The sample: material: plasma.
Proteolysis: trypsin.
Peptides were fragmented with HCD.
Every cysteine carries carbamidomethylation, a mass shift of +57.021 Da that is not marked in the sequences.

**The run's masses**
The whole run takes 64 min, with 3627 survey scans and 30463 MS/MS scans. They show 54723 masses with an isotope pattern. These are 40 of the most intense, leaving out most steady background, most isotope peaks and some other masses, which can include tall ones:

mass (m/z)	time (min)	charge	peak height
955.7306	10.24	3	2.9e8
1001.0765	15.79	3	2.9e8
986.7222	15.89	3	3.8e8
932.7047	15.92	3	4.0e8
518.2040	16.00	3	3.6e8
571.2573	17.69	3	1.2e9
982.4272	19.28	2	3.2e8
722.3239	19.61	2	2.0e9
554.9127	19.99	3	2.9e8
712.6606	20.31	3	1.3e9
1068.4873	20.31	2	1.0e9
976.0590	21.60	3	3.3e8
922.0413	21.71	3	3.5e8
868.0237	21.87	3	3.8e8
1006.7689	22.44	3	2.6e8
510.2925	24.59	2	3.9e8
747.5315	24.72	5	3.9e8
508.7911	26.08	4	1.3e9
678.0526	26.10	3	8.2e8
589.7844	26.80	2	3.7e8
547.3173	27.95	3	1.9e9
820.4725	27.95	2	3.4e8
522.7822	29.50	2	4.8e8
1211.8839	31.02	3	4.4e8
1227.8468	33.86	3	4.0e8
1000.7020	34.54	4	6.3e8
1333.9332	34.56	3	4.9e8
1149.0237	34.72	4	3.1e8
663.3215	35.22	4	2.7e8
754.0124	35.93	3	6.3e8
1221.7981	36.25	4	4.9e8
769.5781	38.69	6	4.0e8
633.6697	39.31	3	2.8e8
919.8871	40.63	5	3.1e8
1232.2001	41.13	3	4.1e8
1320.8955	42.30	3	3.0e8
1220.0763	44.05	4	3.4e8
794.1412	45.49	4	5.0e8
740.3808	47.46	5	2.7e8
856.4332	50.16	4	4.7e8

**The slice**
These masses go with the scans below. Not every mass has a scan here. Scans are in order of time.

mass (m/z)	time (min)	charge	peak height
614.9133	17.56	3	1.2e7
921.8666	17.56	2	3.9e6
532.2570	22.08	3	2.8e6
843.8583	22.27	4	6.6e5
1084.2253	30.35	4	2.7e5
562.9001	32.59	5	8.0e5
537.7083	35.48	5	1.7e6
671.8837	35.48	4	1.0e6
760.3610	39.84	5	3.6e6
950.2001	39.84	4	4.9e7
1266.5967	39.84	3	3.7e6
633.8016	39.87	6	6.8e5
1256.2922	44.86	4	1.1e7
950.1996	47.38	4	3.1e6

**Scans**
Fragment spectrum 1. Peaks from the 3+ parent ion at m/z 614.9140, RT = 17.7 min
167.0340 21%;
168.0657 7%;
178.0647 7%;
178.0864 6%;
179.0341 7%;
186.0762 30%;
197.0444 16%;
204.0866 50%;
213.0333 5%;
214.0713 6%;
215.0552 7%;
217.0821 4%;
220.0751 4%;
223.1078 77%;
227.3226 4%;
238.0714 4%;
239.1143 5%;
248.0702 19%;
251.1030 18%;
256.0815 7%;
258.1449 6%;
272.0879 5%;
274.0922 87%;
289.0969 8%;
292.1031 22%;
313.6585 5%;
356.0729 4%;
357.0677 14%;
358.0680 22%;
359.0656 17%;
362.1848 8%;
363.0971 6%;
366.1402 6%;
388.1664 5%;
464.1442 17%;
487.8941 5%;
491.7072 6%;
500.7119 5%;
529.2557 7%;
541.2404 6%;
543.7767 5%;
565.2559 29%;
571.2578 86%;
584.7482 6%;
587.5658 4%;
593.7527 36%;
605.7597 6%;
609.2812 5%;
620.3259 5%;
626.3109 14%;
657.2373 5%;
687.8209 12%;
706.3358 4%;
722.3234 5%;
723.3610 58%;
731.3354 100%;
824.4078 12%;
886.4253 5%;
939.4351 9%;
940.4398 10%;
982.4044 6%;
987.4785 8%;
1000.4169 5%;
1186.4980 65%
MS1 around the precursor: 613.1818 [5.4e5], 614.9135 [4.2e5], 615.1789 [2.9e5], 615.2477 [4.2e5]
Peptide call: SCDTPPPCPR with O-linked sugar of composition HexNAc1Hex1NeuAc1 (+656.228 Da) (unlocalised), fairly confident
Annotated peaks:
167.0340 21% [unassigned];
168.0657 7% [oxonium HexNAc-2H2O];
178.0647 7% [unassigned];
178.0864 6% [unassigned];
179.0341 7% [unassigned];
186.0762 30% [oxonium HexNAc-H2O];
197.0444 16% [unassigned];
204.0866 50% [oxonium HexNAc];
213.0333 5% [unassigned];
214.0713 6% [unassigned];
215.0552 7% [unassigned];
217.0821 4% [int(DT)];
220.0751 4% [a2+];
223.1078 77% [unassigned];
227.3226 4% [unassigned];
238.0714 4% [unassigned];
239.1143 5% [unassigned];
248.0702 19% [b2+];
251.1030 18% [unassigned];
256.0815 7% [unassigned];
258.1449 6% [unassigned];
272.0879 5% [unassigned];
274.0922 87% [oxonium NeuAc-H2O];
289.0969 8% [unassigned];
292.1031 22% [oxonium NeuAc];
313.6585 5% [y5++];
356.0729 4% [unassigned];
357.0677 14% [unassigned];
358.0680 22% [unassigned];
359.0656 17% [unassigned];
362.1848 8% [y6++];
363.0971 6% [b3+];
366.1402 6% [oxonium HexHexNAc];
388.1664 5% [unassigned];
464.1442 17% [b4+];
487.8941 5% [unassigned];
491.7072 6% [unassigned];
500.7119 5% [unassigned];
529.2557 7% [y4+];
541.2404 6% [unassigned];
543.7767 5% [unassigned];
565.2559 29% [unassigned];
571.2578 86% [unassigned];
584.7482 6% [unassigned];
587.5658 4% [unassigned];
593.7527 36% [Y0++];
605.7597 6% [unassigned];
609.2812 5% [y5-NH3+];
620.3259 5% [unassigned];
626.3109 14% [y5+];
657.2373 5% [oxonium HexHexNAcNeuAc];
687.8209 12% [unassigned];
706.3358 4% [y6-NH3+];
722.3234 5% [unassigned];
723.3610 58% [y6+];
731.3354 100% [unassigned];
824.4078 12% [y7+];
886.4253 5% [unassigned];
939.4351 9% [y8+];
940.4398 10% [y8+ iso1];
982.4044 6% [unassigned];
987.4785 8% [unassigned];
1000.4169 5% [unassigned];
1186.4980 65% [Y0+]

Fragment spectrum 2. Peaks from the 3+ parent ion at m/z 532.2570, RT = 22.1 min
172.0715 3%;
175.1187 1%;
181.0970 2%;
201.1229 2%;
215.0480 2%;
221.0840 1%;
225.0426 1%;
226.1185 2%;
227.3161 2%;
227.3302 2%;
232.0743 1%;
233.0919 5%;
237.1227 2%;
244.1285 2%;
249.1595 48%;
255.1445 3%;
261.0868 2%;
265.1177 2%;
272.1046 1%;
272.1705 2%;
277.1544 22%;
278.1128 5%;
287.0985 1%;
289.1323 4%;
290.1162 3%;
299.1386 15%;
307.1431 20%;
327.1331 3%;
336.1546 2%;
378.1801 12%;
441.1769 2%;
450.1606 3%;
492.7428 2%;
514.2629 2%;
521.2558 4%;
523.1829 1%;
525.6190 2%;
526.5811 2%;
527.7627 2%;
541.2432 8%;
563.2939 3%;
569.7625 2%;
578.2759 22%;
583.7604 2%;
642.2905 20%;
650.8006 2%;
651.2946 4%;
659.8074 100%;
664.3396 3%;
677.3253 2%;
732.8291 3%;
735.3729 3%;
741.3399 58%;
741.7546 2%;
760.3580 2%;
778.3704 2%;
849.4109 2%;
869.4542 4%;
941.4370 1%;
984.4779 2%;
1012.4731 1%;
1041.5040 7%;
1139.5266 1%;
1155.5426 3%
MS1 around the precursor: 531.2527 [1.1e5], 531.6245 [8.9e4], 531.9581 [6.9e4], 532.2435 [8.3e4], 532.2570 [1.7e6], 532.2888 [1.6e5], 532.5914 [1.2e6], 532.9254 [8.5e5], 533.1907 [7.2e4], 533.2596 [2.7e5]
Peptide call: IYYNGDKVTYACK, confident
Annotated peaks:
172.0715 3% [int(NG)];
175.1187 1% [unassigned];
181.0970 2% [unassigned];
201.1229 2% [int(VT)];
215.0480 2% [unassigned];
221.0840 1% [unassigned];
225.0426 1% [unassigned];
226.1185 2% [unassigned];
227.3161 2% [unassigned];
227.3302 2% [unassigned];
232.0743 1% [int(AC)];
233.0919 5% [unassigned];
237.1227 2% [int(TY-CO)];
244.1285 2% [int(DK)];
249.1595 48% [a2+];
255.1445 3% [unassigned];
261.0868 2% [unassigned];
265.1177 2% [int(TY)];
272.1046 1% [unassigned];
272.1705 2% [unassigned];
277.1544 22% [b2+];
278.1128 5% [int(YN)];
287.0985 1% [int(NGD)];
289.1323 4% [y2-H2O+];
290.1162 3% [y2-NH3+];
299.1386 15% [int(YY-CO)];
307.1431 20% [y2+];
327.1331 3% [int(YY)];
336.1546 2% [int(TYA)];
378.1801 12% [y3+];
441.1769 2% [int(YYN)];
450.1606 3% [int(YNGD)];
492.7428 2% [y8++];
514.2629 2% [unassigned];
521.2558 4% [y9++];
523.1829 1% [unassigned];
525.6190 2% [unassigned];
526.5811 2% [prec-NH3+++];
527.7627 2% [b9++];
541.2432 8% [y4+];
563.2939 3% [unassigned];
569.7625 2% [y10-NH3++];
578.2759 22% [y10++];
583.7604 2% [unassigned];
642.2905 20% [y5+];
650.8006 2% [y11-H2O++];
651.2946 4% [y11-NH3++];
659.8074 100% [y11++];
664.3396 3% [unassigned];
677.3253 2% [unassigned];
732.8291 3% [y12-NH3++];
735.3729 3% [unassigned];
741.3399 58% [y12++];
741.7546 2% [unassigned];
760.3580 2% [unassigned];
778.3704 2% [unassigned];
849.4109 2% [unassigned];
869.4542 4% [y7+];
941.4370 1% [unassigned];
984.4779 2% [y8+];
1012.4731 1% [unassigned];
1041.5040 7% [y9+];
1139.5266 1% [unassigned];
1155.5426 3% [y10+]

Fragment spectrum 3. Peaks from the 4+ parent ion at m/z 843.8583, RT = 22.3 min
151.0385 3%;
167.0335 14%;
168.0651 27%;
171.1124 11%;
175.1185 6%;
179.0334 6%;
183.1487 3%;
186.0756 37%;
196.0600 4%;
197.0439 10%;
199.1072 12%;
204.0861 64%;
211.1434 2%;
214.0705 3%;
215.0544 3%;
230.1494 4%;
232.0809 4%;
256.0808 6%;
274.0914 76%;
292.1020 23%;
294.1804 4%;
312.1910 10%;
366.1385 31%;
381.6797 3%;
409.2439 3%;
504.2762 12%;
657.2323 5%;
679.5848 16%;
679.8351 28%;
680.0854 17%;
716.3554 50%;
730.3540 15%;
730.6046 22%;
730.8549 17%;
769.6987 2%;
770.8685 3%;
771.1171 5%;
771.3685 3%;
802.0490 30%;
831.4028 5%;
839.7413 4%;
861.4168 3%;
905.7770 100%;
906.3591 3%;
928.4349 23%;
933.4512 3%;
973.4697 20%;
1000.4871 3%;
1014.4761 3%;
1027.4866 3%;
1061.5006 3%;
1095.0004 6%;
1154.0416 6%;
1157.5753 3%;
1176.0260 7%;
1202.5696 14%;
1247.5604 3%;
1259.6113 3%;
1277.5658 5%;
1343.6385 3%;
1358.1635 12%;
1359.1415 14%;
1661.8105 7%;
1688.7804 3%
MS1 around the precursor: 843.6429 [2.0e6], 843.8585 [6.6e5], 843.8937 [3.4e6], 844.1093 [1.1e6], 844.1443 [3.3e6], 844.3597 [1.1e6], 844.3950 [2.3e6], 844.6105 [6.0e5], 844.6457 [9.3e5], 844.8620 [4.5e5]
Peptide call: unidentified

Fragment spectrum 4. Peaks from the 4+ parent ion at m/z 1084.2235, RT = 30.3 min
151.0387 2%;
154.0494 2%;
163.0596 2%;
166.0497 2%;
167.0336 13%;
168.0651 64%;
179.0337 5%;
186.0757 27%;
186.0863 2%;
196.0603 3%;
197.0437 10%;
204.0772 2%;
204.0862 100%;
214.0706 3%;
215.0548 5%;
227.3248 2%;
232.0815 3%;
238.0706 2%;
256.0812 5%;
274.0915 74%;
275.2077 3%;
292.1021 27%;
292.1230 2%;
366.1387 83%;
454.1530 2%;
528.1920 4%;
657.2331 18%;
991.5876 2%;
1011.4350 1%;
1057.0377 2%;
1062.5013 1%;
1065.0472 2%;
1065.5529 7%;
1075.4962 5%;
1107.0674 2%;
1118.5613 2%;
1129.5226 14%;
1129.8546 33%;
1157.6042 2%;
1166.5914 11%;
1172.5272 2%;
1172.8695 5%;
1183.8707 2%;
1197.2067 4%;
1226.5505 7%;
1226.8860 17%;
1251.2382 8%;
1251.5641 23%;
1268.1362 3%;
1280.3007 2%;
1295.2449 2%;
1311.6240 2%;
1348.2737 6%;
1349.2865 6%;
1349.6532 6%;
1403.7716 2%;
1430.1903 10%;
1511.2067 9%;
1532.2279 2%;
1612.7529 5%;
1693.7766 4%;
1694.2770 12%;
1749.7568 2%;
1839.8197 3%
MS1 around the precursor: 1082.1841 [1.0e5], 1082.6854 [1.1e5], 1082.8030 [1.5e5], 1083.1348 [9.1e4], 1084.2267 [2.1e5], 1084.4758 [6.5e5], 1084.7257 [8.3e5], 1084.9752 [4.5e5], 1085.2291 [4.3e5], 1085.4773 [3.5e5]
Peptide call: none found

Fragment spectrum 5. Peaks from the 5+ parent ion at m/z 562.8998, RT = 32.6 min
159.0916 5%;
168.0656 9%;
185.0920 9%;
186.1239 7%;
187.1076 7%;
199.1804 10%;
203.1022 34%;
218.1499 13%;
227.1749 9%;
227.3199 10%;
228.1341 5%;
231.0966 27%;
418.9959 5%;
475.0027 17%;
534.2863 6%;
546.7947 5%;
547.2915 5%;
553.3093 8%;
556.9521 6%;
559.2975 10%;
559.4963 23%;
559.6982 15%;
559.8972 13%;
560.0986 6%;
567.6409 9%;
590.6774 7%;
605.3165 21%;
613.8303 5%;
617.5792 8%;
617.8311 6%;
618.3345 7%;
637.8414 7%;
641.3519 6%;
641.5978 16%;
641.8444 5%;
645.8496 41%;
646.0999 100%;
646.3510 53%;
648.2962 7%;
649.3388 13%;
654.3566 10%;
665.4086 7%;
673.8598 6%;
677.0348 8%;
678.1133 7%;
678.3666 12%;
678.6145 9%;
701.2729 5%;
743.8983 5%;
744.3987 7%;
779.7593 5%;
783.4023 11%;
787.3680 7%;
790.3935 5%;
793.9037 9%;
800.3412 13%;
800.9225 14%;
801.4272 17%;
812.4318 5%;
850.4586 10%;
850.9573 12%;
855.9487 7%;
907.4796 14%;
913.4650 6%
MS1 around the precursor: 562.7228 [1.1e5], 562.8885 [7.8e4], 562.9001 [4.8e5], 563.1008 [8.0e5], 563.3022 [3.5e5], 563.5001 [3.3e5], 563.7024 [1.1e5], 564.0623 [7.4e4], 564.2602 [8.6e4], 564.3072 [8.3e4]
Peptide call: TELRPGETLNVNFLLRMDRAHEAK, fairly confident
Annotated peaks:
159.0916 5% [unassigned];
168.0656 9% [unassigned];
185.0920 9% [unassigned];
186.1239 7% [unassigned];
187.1076 7% [unassigned];
199.1804 10% [unassigned];
203.1022 34% [a2+];
218.1499 13% [y2+];
227.1749 9% [unassigned];
227.3199 10% [unassigned];
228.1341 5% [unassigned];
231.0966 27% [b2+];
418.9959 5% [unassigned];
475.0027 17% [unassigned];
534.2863 6% [y13+++];
546.7947 5% [unassigned];
547.2915 5% [b10-H2O++];
553.3093 8% [unassigned];
556.9521 6% [unassigned];
559.2975 10% [prec-H2O^5];
559.4963 23% [prec-NH3^5];
559.6982 15% [prec-NH3^5 iso1];
559.8972 13% [prec-NH3^5 iso2];
560.0986 6% [prec-NH3^5 iso3];
567.6409 9% [unassigned];
590.6774 7% [unassigned];
605.3165 21% [y15+++];
613.8303 5% [y10++];
617.5792 8% [unassigned];
617.8311 6% [unassigned];
618.3345 7% [unassigned];
637.8414 7% [unassigned];
641.3519 6% [unassigned];
641.5978 16% [unassigned];
641.8444 5% [unassigned];
645.8496 41% [unassigned];
646.0999 100% [unassigned];
646.3510 53% [unassigned];
648.2962 7% [unassigned];
649.3388 13% [unassigned];
654.3566 10% [b6+];
665.4086 7% [unassigned];
673.8598 6% [unassigned];
677.0348 8% [unassigned];
678.1133 7% [unassigned];
678.3666 12% [unassigned];
678.6145 9% [unassigned];
701.2729 5% [unassigned];
743.8983 5% [y12++];
744.3987 7% [y12++ iso1];
779.7593 5% [unassigned];
783.4023 11% [b7+];
787.3680 7% [unassigned];
790.3935 5% [unassigned];
793.9037 9% [unassigned];
800.3412 13% [unassigned];
800.9225 14% [y13++];
801.4272 17% [y13++ iso1];
812.4318 5% [unassigned];
850.4586 10% [y14++];
850.9573 12% [y14++ iso1];
855.9487 7% [unassigned];
907.4796 14% [y15++];
913.4650 6% [unassigned]

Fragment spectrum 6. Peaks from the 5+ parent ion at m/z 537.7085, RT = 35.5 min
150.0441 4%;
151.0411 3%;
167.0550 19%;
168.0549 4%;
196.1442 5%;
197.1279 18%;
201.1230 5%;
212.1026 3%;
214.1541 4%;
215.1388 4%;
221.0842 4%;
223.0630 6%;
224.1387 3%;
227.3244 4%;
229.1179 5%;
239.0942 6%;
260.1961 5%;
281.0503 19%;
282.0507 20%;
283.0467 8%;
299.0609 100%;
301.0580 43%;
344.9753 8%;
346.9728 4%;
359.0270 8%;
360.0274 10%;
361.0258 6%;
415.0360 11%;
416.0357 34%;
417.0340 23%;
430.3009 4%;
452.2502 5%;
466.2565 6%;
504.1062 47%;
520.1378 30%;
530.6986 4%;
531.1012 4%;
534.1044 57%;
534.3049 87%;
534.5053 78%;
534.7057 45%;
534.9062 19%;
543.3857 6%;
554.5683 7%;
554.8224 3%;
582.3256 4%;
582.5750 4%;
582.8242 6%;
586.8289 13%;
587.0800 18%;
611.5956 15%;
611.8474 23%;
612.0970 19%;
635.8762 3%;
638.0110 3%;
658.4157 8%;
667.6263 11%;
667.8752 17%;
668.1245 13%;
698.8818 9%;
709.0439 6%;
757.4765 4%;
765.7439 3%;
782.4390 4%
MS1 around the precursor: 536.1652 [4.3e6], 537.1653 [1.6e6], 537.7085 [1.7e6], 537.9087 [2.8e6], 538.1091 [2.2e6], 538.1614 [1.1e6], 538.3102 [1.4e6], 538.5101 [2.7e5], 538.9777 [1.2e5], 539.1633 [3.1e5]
Peptide call: QLVEIEKVVLHPNYHQVDIGLIK, fairly confident
Annotated peaks:
150.0441 4% [unassigned];
151.0411 3% [unassigned];
167.0550 19% [unassigned];
168.0549 4% [unassigned];
196.1442 5% [unassigned];
197.1279 18% [unassigned];
201.1230 5% [unassigned];
212.1026 3% [unassigned];
214.1541 4% [a2+];
215.1388 4% [unassigned];
221.0842 4% [unassigned];
223.0630 6% [unassigned];
224.1387 3% [b2-H2O+];
227.3244 4% [unassigned];
229.1179 5% [unassigned];
239.0942 6% [unassigned];
260.1961 5% [y2+];
281.0503 19% [unassigned];
282.0507 20% [unassigned];
283.0467 8% [unassigned];
299.0609 100% [unassigned];
301.0580 43% [unassigned];
344.9753 8% [unassigned];
346.9728 4% [unassigned];
359.0270 8% [unassigned];
360.0274 10% [unassigned];
361.0258 6% [unassigned];
415.0360 11% [unassigned];
416.0357 34% [unassigned];
417.0340 23% [unassigned];
430.3009 4% [y4+];
452.2502 5% [b4-H2O+];
466.2565 6% [y12+++];
504.1062 47% [unassigned];
520.1378 30% [unassigned];
530.6986 4% [unassigned];
531.1012 4% [unassigned];
534.1044 57% [prec-H2O^5];
534.3049 87% [prec-NH3^5];
534.5053 78% [prec-NH3^5 iso1];
534.7057 45% [prec-NH3^5 iso2];
534.9062 19% [prec-NH3^5 iso3];
543.3857 6% [y5+];
554.5683 7% [unassigned];
554.8224 3% [unassigned];
582.3256 4% [unassigned];
582.5750 4% [unassigned];
582.8242 6% [unassigned];
586.8289 13% [unassigned];
587.0800 18% [unassigned];
611.5956 15% [unassigned];
611.8474 23% [unassigned];
612.0970 19% [unassigned];
635.8762 3% [b11-H2O++];
638.0110 3% [unassigned];
658.4157 8% [y6+];
667.6263 11% [unassigned];
667.8752 17% [unassigned];
668.1245 13% [unassigned];
698.8818 9% [y12++];
709.0439 6% [unassigned];
757.4765 4% [y7+];
765.7439 3% [unassigned];
782.4390 4% [unassigned]

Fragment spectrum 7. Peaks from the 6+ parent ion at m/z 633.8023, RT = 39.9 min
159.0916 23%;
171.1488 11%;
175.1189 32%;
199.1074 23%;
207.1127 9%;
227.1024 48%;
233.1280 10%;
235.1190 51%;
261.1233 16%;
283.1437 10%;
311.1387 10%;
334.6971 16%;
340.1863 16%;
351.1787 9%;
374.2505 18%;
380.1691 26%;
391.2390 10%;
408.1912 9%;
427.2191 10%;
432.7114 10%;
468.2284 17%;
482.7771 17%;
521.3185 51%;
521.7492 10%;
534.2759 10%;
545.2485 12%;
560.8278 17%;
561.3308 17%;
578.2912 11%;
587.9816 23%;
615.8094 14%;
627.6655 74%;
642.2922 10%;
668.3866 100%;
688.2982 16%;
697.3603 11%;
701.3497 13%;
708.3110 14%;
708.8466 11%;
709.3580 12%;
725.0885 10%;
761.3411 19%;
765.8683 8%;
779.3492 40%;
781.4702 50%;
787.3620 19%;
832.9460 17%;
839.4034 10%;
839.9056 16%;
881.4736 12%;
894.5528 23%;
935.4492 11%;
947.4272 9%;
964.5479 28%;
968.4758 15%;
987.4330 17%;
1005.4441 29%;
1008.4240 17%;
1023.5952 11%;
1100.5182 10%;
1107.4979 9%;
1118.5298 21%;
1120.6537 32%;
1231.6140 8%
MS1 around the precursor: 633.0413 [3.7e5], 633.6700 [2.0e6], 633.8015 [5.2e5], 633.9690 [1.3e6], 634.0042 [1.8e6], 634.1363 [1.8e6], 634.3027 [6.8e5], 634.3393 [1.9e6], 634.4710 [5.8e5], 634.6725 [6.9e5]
Peptide call: TPEVTCVVVDVSHEDPEVQFNWYVDGVEVHNAK, fairly confident
Annotated peaks:
159.0916 23% [Imm-W];
171.1488 11% [unassigned];
175.1189 32% [unassigned];
199.1074 23% [b2+];
207.1127 9% [unassigned];
227.1024 48% [unassigned];
233.1280 10% [y6+++];
235.1190 51% [unassigned];
261.1233 16% [unassigned];
283.1437 10% [unassigned];
311.1387 10% [unassigned];
334.6971 16% [unassigned];
340.1863 16% [unassigned];
351.1787 9% [unassigned];
374.2505 18% [unassigned];
380.1691 26% [unassigned];
391.2390 10% [unassigned];
408.1912 9% [unassigned];
427.2191 10% [b4+];
432.7114 10% [unassigned];
468.2284 17% [unassigned];
482.7771 17% [unassigned];
521.3185 51% [unassigned];
521.7492 10% [unassigned];
534.2759 10% [y10++];
545.2485 12% [unassigned];
560.8278 17% [unassigned];
561.3308 17% [unassigned];
578.2912 11% [unassigned];
587.9816 23% [unassigned];
615.8094 14% [y11++];
627.6655 74% [unassigned];
642.2922 10% [unassigned];
668.3866 100% [unassigned];
688.2982 16% [b6+];
697.3603 11% [y6+];
701.3497 13% [unassigned];
708.3110 14% [unassigned];
708.8466 11% [y12++];
709.3580 12% [unassigned];
725.0885 10% [unassigned];
761.3411 19% [unassigned];
765.8683 8% [y13++];
779.3492 40% [unassigned];
781.4702 50% [unassigned];
787.3620 19% [b7+];
832.9460 17% [unassigned];
839.4034 10% [y14++];
839.9056 16% [y14++ iso1];
881.4736 12% [unassigned];
894.5528 23% [unassigned];
935.4492 11% [unassigned];
947.4272 9% [b17++];
964.5479 28% [unassigned];
968.4758 15% [y9+];
987.4330 17% [unassigned];
1005.4441 29% [unassigned];
1008.4240 17% [unassigned];
1023.5952 11% [unassigned];
1100.5182 10% [b10+];
1107.4979 9% [unassigned];
1118.5298 21% [unassigned];
1120.6537 32% [unassigned];
1231.6140 8% [unassigned]
Further peaks fit a co-eluting peptide: HPYFYAPELLFFAKR, charge 3, m/z 633.67; its peaks: y1+ at 175.12, b2+ at 235.12, y3+ at 374.25, y4+ at 521.32, b4+ at 545.25, y5+ at 668.39, b5+ at 708.31, b6+ at 779.35, y6+ at 781.47, y7+ at 894.55, b8+ at 1005.44, y8+ at 1023.60, b9+ at 1118.53, y9+ at 1120.65, b10+ at 1231.61

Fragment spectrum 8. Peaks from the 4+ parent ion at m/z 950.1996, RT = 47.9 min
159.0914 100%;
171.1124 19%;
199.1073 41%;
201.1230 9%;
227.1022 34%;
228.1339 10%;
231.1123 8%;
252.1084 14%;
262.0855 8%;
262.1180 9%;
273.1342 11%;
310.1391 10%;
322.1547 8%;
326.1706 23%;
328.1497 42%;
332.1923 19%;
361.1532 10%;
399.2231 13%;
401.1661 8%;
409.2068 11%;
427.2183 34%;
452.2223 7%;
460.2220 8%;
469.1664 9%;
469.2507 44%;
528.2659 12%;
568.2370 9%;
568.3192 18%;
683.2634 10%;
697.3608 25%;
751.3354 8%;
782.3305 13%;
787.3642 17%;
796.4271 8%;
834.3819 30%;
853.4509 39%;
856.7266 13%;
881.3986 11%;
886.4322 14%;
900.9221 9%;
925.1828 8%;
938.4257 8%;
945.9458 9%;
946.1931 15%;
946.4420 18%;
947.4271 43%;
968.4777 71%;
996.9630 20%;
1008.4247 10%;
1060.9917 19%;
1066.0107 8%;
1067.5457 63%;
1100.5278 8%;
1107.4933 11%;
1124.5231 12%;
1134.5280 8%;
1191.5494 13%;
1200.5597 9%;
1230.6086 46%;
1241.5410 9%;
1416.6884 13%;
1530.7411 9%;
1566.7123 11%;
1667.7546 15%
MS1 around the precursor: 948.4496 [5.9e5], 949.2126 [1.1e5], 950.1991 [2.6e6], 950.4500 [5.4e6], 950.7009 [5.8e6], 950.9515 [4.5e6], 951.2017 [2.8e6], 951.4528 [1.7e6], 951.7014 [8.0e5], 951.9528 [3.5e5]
Same neutral mass as scan 7, at another charge, but 8 min later. Recurring here: scan 7's b2+, b4+, b7+, b10+, b17++, y6+ and y9+.
Peptide call: TPEVTCVVVDVSHEDPEVQFNWYVDGVEVHNAK, confident
Annotated peaks:
159.0914 100% [Imm-W];
171.1124 19% [a2+];
199.1073 41% [b2+];
201.1230 9% [y2-NH3+];
227.1022 34% [int(PE)];
228.1339 10% [int(VQ)];
231.1123 8% [unassigned];
252.1084 14% [int(HN)];
262.0855 8% [int(TC)];
262.1180 9% [int(FN)];
273.1342 11% [unassigned];
310.1391 10% [b3-H2O+];
322.1547 8% [unassigned];
326.1706 23% [int(PEV)];
328.1497 42% [b3+];
332.1923 19% [y3+];
361.1532 10% [int(VTC)];
399.2231 13% [a4+];
401.1661 8% [int(DGVE)];
409.2068 11% [b4-H2O+];
427.2183 34% [b4+];
452.2223 7% [y4-NH3+];
460.2220 8% [int(VTCV)];
469.1664 9% [int(SHED)];
469.2507 44% [y4+];
528.2659 12% [b5+];
568.2370 9% [unassigned];
568.3192 18% [y5+];
683.2634 10% [unassigned];
697.3608 25% [y6+];
751.3354 8% [unassigned];
782.3305 13% [unassigned];
787.3642 17% [b7+];
796.4271 8% [y7+];
834.3819 30% [b15++];
853.4509 39% [y8+];
856.7266 13% [unassigned];
881.3986 11% [unassigned];
886.4322 14% [b8+];
900.9221 9% [unassigned];
925.1828 8% [unassigned];
938.4257 8% [y24+++];
945.9458 9% [prec-NH3++++];
946.1931 15% [prec-NH3++++ iso1];
946.4420 18% [prec-NH3++++ iso2];
947.4271 43% [b17++];
968.4777 71% [y9+];
996.9630 20% [b18++];
1008.4247 10% [unassigned];
1060.9917 19% [b19++];
1066.0107 8% [y18++];
1067.5457 63% [y10+];
1100.5278 8% [b10+];
1107.4933 11% [unassigned];
1124.5231 12% [y29+++];
1134.5280 8% [b20++];
1191.5494 13% [b21++];
1200.5597 9% [y31+++];
1230.6086 46% [y11+];
1241.5410 9% [unassigned];
1416.6884 13% [y12+];
1530.7411 9% [y13+];
1566.7123 11% [unassigned];
1667.7546 15% [b15+]

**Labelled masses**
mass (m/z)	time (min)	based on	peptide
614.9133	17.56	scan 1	SCDTPPPCPR with O-linked sugar of composition HexNAc1Hex1NeuAc1 (+656.228 Da) (unlocalised)
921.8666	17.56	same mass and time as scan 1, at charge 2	SCDTPPPCPR plus O-linked sugar of composition HexNAc1Hex1NeuAc1 (+656.228 Da), site not determined
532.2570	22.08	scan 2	IYYNGDKVTYACK
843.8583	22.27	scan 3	unknown
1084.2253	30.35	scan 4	unknown
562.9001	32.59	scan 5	TELRPGETLNVNFLLRMDRAHEAK
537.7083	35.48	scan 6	QLVEIEKVVLHPNYHQVDIGLIK
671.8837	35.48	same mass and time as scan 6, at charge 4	QLVEIEKVVLHPNYHQVDIGLIK
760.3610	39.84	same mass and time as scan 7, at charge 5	TPEVTCVVVDVSHEDPEVQFNWYVDGVEVHNAK
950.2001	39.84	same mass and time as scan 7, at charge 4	TPEVTCVVVDVSHEDPEVQFNWYVDGVEVHNAK
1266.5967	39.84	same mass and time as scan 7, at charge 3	TPEVTCVVVDVSHEDPEVQFNWYVDGVEVHNAK
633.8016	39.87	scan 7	TPEVTCVVVDVSHEDPEVQFNWYVDGVEVHNAK
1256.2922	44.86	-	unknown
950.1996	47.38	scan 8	TPEVTCVVVDVSHEDPEVQFNWYVDGVEVHNAK